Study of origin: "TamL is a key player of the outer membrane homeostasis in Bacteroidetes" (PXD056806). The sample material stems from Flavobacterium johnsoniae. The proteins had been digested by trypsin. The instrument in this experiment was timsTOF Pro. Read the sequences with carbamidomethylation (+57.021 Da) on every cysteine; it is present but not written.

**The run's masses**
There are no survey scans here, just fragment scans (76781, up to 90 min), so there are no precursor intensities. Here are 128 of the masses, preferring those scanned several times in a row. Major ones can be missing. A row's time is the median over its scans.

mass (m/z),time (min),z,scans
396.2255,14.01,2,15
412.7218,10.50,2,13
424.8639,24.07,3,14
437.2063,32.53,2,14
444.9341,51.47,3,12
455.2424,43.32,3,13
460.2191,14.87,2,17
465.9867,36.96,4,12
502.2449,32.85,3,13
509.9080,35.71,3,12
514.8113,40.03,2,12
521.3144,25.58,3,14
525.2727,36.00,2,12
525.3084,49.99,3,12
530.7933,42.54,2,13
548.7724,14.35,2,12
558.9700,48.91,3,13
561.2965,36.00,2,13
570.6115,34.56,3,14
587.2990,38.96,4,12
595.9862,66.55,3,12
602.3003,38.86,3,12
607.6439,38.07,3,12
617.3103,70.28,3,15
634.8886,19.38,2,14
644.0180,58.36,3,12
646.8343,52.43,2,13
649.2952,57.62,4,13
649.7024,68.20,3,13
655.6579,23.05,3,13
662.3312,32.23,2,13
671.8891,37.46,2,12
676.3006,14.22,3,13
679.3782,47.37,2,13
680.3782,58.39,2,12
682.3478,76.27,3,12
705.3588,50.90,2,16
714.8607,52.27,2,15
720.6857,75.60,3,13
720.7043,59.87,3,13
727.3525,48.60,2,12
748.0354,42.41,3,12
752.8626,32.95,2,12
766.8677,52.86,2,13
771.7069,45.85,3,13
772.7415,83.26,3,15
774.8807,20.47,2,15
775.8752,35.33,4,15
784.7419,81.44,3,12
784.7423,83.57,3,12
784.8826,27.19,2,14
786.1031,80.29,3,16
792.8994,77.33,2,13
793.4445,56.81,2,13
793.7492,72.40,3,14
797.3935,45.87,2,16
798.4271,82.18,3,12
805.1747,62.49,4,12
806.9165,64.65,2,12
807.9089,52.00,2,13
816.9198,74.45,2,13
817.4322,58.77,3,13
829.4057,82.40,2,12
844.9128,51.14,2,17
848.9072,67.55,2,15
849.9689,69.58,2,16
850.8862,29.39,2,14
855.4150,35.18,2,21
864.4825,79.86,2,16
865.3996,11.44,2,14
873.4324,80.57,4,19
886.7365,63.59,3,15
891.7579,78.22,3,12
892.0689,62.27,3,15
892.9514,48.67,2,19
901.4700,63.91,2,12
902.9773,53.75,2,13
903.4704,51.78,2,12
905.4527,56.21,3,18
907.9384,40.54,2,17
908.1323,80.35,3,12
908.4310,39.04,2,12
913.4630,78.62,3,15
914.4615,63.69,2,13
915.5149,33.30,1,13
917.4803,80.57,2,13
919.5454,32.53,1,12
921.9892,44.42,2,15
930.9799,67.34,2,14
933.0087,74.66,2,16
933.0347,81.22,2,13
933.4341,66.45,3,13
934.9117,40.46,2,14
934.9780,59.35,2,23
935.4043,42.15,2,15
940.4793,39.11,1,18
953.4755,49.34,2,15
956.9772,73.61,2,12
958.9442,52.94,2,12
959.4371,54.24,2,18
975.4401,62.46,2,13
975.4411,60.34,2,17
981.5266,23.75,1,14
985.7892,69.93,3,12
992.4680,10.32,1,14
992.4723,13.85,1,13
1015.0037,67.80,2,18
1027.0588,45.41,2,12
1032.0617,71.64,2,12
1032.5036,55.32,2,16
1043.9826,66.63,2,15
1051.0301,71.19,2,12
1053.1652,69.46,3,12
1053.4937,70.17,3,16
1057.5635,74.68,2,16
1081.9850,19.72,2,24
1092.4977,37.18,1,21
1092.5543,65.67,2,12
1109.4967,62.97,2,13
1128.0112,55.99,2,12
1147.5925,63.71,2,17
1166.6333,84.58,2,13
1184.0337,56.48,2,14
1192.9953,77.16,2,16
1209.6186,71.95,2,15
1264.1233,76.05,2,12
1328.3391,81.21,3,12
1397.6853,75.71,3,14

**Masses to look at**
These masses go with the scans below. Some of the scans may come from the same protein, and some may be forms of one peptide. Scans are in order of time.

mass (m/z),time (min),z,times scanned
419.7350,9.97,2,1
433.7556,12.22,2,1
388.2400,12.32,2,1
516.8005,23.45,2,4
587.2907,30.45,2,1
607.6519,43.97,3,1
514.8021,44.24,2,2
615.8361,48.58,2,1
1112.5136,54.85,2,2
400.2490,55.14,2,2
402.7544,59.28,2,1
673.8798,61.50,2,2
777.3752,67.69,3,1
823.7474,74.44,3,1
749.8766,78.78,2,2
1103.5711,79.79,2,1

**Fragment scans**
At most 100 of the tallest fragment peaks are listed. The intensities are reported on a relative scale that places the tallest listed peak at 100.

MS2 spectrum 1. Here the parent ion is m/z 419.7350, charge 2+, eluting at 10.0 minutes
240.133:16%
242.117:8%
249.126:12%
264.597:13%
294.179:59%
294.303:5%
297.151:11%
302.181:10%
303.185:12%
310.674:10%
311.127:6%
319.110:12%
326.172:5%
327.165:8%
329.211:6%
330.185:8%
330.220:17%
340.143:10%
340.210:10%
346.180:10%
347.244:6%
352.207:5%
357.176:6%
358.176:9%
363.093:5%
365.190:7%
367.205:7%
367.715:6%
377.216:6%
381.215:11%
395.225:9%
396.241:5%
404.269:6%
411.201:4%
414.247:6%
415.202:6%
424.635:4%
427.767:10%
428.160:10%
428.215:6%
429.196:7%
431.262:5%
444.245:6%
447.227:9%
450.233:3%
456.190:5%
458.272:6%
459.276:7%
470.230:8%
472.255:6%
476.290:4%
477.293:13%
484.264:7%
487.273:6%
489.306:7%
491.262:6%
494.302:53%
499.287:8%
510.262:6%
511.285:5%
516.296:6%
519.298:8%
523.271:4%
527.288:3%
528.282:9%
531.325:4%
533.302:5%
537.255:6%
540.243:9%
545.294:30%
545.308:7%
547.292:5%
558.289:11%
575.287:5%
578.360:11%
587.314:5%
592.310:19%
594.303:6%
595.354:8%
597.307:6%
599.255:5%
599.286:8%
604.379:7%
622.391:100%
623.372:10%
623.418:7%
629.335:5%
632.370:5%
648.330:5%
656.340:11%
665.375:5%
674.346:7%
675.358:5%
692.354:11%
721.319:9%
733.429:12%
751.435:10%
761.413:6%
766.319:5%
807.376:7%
Ions assigned: -
Suggested sequence: not identified

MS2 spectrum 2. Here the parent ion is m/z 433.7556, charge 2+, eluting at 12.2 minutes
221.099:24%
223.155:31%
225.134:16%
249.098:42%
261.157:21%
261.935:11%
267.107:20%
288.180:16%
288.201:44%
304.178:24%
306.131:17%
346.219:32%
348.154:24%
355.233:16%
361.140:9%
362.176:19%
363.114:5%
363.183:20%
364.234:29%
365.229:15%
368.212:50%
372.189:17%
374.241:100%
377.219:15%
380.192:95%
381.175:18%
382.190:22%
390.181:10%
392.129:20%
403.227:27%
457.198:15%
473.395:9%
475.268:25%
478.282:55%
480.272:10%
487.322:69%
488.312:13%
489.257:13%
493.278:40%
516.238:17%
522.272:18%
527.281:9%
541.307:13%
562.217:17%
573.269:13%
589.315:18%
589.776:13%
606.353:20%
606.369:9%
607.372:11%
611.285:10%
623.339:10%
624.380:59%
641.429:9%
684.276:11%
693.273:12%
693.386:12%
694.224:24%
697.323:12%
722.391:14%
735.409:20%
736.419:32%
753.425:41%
Ions assigned: 249.10 [internal-EH-18]; 261.16 [y2]; 267.11 [internal-EH]; 304.18 [y5-17(2+)]; 362.18 [b3-18]; 364.23 [internal-HII]; 368.21 [y6-18(2+)]; 374.24 [y3]; 377.22 [y6(2+)]; 380.19 [b3]; 475.27 [b4-18]; 487.32 [y4]; 493.28 [b4]; 606.35 [b5]; 624.38 [y5]; 735.41 [y6-18]; 753.43 [y6]
Suggested sequence: IEHIINK
Estimated confidence: fairly confident, 90%
Other candidates: none

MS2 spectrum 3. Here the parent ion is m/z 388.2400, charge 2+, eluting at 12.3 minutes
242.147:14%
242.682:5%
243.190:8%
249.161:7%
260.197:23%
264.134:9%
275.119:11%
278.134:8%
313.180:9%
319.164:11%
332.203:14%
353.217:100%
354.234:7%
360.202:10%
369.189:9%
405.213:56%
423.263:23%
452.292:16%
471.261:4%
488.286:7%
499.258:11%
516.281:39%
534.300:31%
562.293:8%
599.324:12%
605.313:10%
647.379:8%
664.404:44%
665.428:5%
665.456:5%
Ions assigned: -
Suggested sequence: none found

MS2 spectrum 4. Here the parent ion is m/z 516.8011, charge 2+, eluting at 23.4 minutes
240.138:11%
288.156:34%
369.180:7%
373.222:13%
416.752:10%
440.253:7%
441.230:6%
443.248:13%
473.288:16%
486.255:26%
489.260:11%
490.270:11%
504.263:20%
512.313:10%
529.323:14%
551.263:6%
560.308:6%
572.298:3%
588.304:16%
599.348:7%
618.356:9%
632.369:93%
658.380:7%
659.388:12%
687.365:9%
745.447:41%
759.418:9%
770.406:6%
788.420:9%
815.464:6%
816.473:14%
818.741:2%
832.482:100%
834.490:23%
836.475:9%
Ions assigned: 288.16 [b3]; 373.22 [y6(2+)]; 473.29 [y8(2+)]; 486.26 [y4-18]; 504.26 [y4]; 512.31 [b5-17]; 632.37 [y5]; 658.38 [b6]; 745.45 [y6]; 770.41 [b7-17]; 815.46 [y7-17]; 832.48 [y7]
Suggested sequence: SLSLKEEVK
Estimated confidence: confident, 99%
Other candidates: none

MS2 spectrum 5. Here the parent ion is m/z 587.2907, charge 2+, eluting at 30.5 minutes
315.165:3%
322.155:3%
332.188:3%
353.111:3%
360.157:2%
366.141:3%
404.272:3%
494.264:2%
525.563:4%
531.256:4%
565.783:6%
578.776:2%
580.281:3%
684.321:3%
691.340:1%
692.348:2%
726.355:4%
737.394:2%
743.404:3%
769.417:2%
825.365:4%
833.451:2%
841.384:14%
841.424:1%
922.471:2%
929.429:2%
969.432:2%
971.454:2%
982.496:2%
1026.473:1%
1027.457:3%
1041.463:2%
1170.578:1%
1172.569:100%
Ions assigned: -
Suggested sequence: unknown

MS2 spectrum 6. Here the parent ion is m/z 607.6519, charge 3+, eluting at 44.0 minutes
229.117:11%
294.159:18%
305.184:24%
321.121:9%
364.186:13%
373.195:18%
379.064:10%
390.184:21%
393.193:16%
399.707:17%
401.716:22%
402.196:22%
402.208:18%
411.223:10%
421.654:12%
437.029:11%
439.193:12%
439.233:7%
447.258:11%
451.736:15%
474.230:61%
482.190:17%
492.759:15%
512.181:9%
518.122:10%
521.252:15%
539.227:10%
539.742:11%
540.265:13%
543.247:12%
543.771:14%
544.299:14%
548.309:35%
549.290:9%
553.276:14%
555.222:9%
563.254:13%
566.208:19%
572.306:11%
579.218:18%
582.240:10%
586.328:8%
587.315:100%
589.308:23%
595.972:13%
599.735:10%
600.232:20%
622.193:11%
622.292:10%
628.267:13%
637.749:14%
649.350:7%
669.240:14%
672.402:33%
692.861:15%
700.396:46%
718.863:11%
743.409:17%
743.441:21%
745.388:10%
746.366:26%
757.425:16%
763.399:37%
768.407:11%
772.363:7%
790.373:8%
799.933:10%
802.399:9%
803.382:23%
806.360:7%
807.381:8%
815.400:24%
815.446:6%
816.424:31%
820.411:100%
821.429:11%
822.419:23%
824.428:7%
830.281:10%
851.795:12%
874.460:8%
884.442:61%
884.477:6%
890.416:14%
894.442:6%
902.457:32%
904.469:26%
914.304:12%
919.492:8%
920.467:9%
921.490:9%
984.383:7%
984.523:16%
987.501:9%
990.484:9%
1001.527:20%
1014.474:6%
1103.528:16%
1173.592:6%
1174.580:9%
Ions assigned: 229.12 [internal-DI]; 294.16 [b5(2+)]; 305.18 [y3]; 373.20 [y8-18(2+)]; 399.71 [b7-17(2+)]; 402.20 [y9-17(2+)]; 447.26 [y5]; 451.74 [b8(2+)]; 474.23 [b4]; 492.76 [b9-17(2+)]; 548.31 [y6]; 587.32 [b5]; 649.35 [y7]; 672.40 [a6]; 700.40 [b6]; 745.39 [y8-18]; 746.37 [y8-17]; 763.40 [y8]; 802.40 [y9-18]; 803.38 [y9-17]; 820.41 [y9]; 874.46 [a8]; 884.44 [b8-18]; 902.46 [b8]; 919.49 [y10]; 1001.53 [b9]; 1103.53 [y12-18]
Suggested sequence: TRTDILDSVGNTTAATGK
Estimated confidence: confident, 99%
Other candidates: none

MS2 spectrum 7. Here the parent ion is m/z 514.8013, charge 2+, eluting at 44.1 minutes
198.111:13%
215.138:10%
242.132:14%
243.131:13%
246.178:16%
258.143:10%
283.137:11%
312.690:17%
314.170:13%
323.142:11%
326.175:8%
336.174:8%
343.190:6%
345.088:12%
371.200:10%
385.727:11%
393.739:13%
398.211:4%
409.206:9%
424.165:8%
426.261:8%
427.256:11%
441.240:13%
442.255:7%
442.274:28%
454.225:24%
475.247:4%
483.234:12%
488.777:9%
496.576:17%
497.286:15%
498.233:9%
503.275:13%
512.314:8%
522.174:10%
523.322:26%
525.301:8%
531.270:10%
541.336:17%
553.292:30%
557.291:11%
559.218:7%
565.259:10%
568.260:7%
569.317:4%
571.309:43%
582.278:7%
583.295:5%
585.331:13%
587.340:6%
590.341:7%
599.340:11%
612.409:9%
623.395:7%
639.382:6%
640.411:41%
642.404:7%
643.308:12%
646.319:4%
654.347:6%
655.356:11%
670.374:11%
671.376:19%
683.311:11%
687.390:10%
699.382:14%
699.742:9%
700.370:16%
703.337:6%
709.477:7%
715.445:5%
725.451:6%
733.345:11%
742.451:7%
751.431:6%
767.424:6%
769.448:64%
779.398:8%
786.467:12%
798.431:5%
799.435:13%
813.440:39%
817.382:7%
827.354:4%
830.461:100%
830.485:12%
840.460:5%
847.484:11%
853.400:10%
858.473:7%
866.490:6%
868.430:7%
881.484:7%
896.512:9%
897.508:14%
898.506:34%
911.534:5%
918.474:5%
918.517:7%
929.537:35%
Ions assigned: 243.13 [y2-17]; 314.17 [b3]; 442.27 [b4]; 523.32 [b5-18]; 541.34 [b5]; 587.34 [y5]; 612.41 [a6]; 640.41 [b6]; 715.45 [y6]; 751.43 [b7-18]; 769.45 [b7]; 813.44 [y7-17]; 830.46 [y7]; 897.51 [b8]; 911.53 [y8-18]; 929.54 [y8]
Suggested sequence: VVDKVVEQL
Estimated confidence: confident, 99%
Other candidates: none

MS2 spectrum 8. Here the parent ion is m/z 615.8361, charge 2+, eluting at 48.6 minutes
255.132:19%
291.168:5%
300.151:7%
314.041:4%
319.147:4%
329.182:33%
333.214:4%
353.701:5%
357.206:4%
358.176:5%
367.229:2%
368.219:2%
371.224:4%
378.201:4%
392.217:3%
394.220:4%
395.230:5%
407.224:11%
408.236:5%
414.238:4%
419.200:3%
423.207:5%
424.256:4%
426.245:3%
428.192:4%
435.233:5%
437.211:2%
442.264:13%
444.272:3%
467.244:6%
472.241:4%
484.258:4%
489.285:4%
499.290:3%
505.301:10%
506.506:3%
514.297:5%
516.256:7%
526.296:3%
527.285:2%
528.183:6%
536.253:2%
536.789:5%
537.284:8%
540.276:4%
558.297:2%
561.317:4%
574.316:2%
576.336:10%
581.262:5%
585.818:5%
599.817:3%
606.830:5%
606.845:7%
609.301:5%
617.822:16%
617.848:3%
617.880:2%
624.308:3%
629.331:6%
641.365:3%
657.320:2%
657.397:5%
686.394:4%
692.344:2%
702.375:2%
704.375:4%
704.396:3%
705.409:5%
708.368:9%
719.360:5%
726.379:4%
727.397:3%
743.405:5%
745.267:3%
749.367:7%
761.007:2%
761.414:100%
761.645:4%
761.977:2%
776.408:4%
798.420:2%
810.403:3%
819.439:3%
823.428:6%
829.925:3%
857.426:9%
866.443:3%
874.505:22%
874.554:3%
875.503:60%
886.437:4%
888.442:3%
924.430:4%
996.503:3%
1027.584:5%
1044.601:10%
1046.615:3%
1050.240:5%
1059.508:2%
Ions assigned: 291.17 [y3]; 392.22 [y4]; 414.24 [internal-QAIT]; 499.29 [a6]; 505.30 [y5]; 514.30 [y11-17(2+)]; 527.29 [b6]; 576.34 [y6]; 606.83 [p-18(2+)]; 686.39 [y7-18]; 704.40 [y7]; 708.37 [b8-18]; 726.38 [b8]; 743.41 [y8-18]; 761.41 [y8]; 874.51 [y9]; 1027.58 [y11-17]; 1044.60 [y11]
Suggested sequence: GEGLIGQAITSGK
Estimated confidence: confident, 99%
Other candidates: none

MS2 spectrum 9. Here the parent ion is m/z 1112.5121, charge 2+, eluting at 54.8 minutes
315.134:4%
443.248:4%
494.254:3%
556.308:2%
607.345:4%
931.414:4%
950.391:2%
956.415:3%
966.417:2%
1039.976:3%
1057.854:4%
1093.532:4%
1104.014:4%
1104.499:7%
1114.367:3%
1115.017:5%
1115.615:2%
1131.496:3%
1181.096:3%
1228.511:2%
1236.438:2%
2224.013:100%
Ions assigned: 443.25 [b4]; 494.25 [y4]; 607.35 [y5]; 1093.53 [y9]; 1104.01 [p-17(2+)]; 1131.50 [b10]; 1228.51 [b11-17]; 2224.01 [p]
Suggested sequence: LLSENNNQSMNNEEIEFAK
Estimated confidence: tentative, 60%
Other candidates: none

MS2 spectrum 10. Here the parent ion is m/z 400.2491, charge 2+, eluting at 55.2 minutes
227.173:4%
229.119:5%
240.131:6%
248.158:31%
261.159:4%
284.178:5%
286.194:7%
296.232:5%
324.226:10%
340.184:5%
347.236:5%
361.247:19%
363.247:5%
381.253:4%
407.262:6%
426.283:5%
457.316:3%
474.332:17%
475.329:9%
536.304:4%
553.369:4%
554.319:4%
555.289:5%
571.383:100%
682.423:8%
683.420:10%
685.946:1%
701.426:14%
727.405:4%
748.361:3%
Ions assigned: 229.12 [b2]; 248.16 [y2]; 286.19 [y5(2+)]; 361.25 [y3]; 553.37 [y5-18]; 571.38 [y5]
Suggested sequence: DIIPLTK
Estimated confidence: leaning, 65%
Other candidates: DIPILTK - doubtful, 15%

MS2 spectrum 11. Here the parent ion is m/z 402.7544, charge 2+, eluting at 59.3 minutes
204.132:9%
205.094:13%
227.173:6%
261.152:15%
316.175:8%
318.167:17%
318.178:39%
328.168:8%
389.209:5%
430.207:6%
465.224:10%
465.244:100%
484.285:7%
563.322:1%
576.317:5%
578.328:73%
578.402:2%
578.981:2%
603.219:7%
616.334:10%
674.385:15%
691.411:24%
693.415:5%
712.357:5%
Ions assigned: 204.13 [y2]; 205.09 [internal-FG]; 227.17 [b2]; 261.15 [y3]; 318.18 [y4]; 465.24 [y5]; 578.33 [y6]; 674.39 [y7-17]; 691.41 [y7]
Suggested sequence: ILLFGGGK
Estimated confidence: confident, 99%
Other candidates: none

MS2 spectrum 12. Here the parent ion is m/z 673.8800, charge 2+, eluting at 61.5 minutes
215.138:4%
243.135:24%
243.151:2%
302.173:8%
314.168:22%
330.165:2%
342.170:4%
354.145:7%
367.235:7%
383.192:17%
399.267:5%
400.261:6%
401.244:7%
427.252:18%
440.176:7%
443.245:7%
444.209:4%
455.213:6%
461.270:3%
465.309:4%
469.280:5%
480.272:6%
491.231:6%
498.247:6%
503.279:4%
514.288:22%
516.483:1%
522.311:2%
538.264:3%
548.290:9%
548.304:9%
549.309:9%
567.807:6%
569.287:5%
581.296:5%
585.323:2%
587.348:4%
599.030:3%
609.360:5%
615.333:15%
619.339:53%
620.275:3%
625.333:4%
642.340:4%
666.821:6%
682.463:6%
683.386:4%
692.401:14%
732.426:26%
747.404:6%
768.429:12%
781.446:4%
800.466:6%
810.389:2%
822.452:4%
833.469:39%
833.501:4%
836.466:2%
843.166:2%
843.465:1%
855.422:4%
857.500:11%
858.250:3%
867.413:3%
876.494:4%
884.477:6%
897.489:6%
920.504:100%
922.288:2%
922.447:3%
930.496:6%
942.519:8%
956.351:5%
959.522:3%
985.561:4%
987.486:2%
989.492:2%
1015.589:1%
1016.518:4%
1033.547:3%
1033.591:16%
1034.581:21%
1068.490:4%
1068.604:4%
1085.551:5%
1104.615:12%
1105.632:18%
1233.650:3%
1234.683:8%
Ions assigned: 215.14 [a2]; 243.14 [b2]; 314.17 [b3]; 427.25 [b4]; 461.27 [y4]; 514.29 [b5]; 548.30 [y5]; 615.33 [b6]; 619.34 [y6]; 732.43 [y7]; 781.45 [b8-18]; 833.47 [y8]; 920.50 [y9]; 1015.59 [y10-18]; 1033.59 [y10]; 1104.62 [y11]; 1233.65 [y12]
Suggested sequence: IEAISTIASNISK
Estimated confidence: confident, 99%
Other candidates: none

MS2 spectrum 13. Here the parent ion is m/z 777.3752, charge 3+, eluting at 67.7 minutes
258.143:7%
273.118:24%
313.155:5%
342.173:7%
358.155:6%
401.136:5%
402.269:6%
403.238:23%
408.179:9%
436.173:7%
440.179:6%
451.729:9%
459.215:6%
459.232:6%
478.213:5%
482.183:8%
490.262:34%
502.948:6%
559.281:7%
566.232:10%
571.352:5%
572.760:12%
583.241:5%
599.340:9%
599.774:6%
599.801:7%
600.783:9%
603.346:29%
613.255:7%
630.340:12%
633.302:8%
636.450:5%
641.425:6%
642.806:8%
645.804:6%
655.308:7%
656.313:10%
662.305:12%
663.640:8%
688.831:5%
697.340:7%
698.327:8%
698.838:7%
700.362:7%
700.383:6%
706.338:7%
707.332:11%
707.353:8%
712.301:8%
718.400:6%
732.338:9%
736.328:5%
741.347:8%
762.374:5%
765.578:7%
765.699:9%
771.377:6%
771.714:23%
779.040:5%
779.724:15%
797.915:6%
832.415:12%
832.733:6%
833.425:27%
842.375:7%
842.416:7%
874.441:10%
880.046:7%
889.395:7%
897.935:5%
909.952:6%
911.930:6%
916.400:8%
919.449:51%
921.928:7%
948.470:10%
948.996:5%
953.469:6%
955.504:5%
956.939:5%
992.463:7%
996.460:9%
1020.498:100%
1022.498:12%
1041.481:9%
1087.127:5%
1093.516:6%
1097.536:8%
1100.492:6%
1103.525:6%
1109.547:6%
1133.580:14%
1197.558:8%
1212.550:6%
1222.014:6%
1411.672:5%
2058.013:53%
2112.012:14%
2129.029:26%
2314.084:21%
Ions assigned: 258.14 [y2-17]; 273.12 [b3]; 403.24 [y3]; 440.18 [internal-YFE]; 490.26 [y4]; 566.23 [b5-17]; 583.24 [b5]; 603.35 [y5]; 697.34 [b12-18(2+)]; 700.36 [y6-17]; 706.34 [b12(2+)]; 712.30 [b6]; 741.35 [b13-17(2+)]; 771.38 [p-18(3+)]; 771.71 [p-17(3+)]; 832.42 [y7]; 874.44 [y15(2+)]; 911.93 [b16-18(2+)]; 919.45 [y8]; 953.47 [b8]; 1020.50 [y9]; 1133.58 [y10]; 1197.56 [b10]; 1411.67 [b12]; 2058.01 [y17]; 2112.01 [y18-17]; 2129.03 [y18]
Suggested sequence: SNAYFEKLDELTSDNISQQK
Estimated confidence: confident, 99%
Other candidates: none

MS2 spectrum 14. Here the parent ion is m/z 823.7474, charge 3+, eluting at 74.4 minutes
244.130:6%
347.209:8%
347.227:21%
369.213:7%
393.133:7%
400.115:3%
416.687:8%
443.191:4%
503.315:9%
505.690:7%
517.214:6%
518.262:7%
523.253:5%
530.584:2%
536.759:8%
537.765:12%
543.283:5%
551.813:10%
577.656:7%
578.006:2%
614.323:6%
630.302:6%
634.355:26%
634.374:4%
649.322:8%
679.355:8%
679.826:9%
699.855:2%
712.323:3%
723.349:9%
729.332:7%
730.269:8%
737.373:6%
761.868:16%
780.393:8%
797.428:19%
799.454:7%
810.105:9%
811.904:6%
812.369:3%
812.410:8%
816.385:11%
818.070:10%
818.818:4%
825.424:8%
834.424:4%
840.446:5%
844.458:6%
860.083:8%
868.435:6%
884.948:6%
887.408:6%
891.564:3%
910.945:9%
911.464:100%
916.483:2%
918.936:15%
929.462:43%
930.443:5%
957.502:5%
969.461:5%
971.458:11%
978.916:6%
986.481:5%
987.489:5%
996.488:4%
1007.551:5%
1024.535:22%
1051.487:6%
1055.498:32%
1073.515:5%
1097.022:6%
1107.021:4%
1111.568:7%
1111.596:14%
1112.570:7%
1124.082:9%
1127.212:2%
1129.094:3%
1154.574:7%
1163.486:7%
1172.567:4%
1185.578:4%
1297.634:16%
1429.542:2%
Ions assigned: 244.13 [internal-GSV]; 347.23 [y3]; 503.32 [y5]; 630.30 [b6]; 634.36 [y6]; 649.32 [y12(2+)]; 679.83 [b14(2+)]; 723.35 [b15(2+)]; 761.87 [y15-18(2+)]; 780.39 [y7-17]; 797.43 [y7]; 816.39 [b8]; 818.07 [p-17(3+)]; 911.46 [y8]; 929.46 [b9]; 969.46 [b10-17]; 986.48 [b10]; 987.49 [b10+i]; 1024.54 [y9]; 1055.50 [b11-18]; 1073.52 [b11]; 1097.02 [b22-17(2+)]; 1111.57 [y10]; 1112.57 [y10+i]; 1154.57 [b12-18]; 1172.57 [b12]; 1185.58 [y23(2+)]; 1297.63 [y12]
Suggested sequence: VDDTKADALGSVGESLNYMGVSLK
Estimated confidence: confident, 99%
Other candidates: none

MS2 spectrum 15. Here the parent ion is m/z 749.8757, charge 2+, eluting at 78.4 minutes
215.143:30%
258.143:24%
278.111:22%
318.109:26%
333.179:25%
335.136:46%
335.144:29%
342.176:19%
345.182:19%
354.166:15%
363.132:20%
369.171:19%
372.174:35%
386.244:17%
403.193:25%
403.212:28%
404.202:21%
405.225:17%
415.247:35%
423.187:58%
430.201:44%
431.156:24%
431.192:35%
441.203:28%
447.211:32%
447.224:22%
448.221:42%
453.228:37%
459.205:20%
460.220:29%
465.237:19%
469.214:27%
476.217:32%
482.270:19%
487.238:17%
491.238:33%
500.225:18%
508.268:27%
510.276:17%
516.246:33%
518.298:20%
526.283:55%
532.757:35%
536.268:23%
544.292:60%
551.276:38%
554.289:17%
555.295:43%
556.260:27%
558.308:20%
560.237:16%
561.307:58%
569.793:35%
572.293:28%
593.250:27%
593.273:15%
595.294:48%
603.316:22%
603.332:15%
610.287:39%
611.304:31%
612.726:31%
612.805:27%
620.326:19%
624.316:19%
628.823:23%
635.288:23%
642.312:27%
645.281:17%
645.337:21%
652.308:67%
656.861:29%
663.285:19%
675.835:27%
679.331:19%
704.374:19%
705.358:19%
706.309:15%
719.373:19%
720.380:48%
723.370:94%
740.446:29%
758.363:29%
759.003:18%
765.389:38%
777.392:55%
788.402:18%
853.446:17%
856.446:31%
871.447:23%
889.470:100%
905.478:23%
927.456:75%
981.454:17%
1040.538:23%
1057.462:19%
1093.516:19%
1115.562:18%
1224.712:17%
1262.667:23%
Ions assigned: 215.14 [a2]; 258.14 [y3-18]; 333.18 [y4]; 335.14 [internal-YNG]; 342.18 [internal-NGIG]; 354.17 [b3-18]; 372.17 [b3]; 430.20 [y5-17]; 441.20 [b4-18]; 447.22 [y5]; 448.22 [internal-IYNG]; 459.21 [b4]; 554.29 [b5-18]; 572.29 [b5]; 593.25 [y6-17]; 610.29 [y6]; 611.30 [b6-18]; 705.36 [y7-18]; 723.37 [y7]; 758.36 [b7-18]; 871.45 [b8-18]; 889.47 [b8]; 927.46 [y9]; 1040.54 [y10]
Suggested sequence: ELESIGFIYNGIGS
Estimated confidence: confident, 99%
Other candidates: none

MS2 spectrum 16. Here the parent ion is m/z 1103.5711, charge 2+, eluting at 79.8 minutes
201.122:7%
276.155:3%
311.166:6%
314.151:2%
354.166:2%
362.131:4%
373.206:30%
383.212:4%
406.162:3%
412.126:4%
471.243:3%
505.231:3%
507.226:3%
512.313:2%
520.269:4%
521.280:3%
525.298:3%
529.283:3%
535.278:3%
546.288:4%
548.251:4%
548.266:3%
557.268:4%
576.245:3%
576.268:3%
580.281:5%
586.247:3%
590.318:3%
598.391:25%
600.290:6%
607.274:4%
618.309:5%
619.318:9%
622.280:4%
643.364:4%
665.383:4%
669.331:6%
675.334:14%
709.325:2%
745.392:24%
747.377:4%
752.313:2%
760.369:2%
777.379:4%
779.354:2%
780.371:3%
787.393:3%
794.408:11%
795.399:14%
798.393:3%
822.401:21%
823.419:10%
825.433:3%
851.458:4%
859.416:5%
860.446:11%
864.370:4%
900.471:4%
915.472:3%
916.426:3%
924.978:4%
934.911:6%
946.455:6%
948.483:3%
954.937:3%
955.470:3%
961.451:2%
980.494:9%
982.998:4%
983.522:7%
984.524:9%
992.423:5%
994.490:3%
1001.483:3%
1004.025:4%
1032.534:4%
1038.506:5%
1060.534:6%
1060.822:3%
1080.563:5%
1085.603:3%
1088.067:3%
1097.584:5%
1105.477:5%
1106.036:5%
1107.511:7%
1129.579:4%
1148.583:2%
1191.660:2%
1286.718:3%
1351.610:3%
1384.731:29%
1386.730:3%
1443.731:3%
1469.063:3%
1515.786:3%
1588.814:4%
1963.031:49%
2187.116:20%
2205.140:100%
Ions assigned: 276.16 [y2]; 373.21 [y3]; 406.16 [internal-FEE]; 505.23 [b4]; 520.27 [y4]; 525.30 [internal-PLNLS]; 590.32 [a5]; 618.31 [b5]; 619.32 [b5+i]; 675.33 [b6]; 745.39 [y6]; 794.41 [y14(2+)]; 822.40 [b7]; 859.42 [y7]; 915.47 [y16(2+)]; 946.46 [y8]; 1032.53 [b9]; 1443.73 [b13-17]
Suggested sequence: VFEELGFPLNLSNPQFPEK picked at isotope +1
Estimated confidence: tentative, 55%
Other candidates: VFEELGFPLDLSNPQFPEK - doubtful, 35%

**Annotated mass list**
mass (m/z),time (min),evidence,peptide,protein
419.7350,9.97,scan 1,no label,-
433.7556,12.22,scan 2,IEHIINK,histidine kinase (A5FEK4)
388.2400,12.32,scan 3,no label,-
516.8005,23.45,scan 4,SLSLKEEVK,histidine kinase (A5FEK4)
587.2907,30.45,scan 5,no label,-
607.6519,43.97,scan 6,TRTDILDSVGNTTAATGK,hppA
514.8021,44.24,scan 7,VVDKVVEQL,Glycosyltransferase family 9 (A5FL36)
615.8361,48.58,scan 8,GEGLIGQAITSGK,histidine kinase (A5FEK4)
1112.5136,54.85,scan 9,LLSENNNQSMNNEEIEFAK (uncertain),"histidine kinase (A5FEK4), if the peptide is right"
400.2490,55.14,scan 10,DIIPLTK (uncertain),"Uncharacterized protein (A0A1M7ACI3), if the peptide is right"
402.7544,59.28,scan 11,ILLFGGGK,Glycosyltransferase family 9 (A5FL36)
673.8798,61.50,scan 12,IEAISTIASNISK,histidine kinase (A5FEK4)
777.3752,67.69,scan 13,SNAYFEKLDELTSDNISQQK,histidine kinase (A5FEK4)
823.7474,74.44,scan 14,VDDTKADALGSVGESLNYMGVSLK,histidine kinase (A5FEK4)
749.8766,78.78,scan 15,ELESIGFIYNGIGS,UDP-glucose 6-dehydrogenase (A5FN20)
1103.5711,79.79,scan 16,VFEELGFPLNLSNPQFPEK picked at isotope +1 (uncertain),"Glycosyltransferase family 9 (A5FL36), if the peptide is right"

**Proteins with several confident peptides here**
- Scans 2, 4, 8, 12, 13 and 14: 6 peptides of histidine kinase (Fjoh_3354, A5FEK4). These scans cover residues 87-106, 226-238, 245-268, 347-359, 911-917 and 1003-1011 of its 1189 residues. Scan 9 may belong here too.
- Scans 7 and 11: 2 peptides of Glycosyltransferase family 9 (Fjoh_1046, A5FL36). These scans cover residues 205-212 and 327-335 of its 335 residues. Scan 16 may belong here too.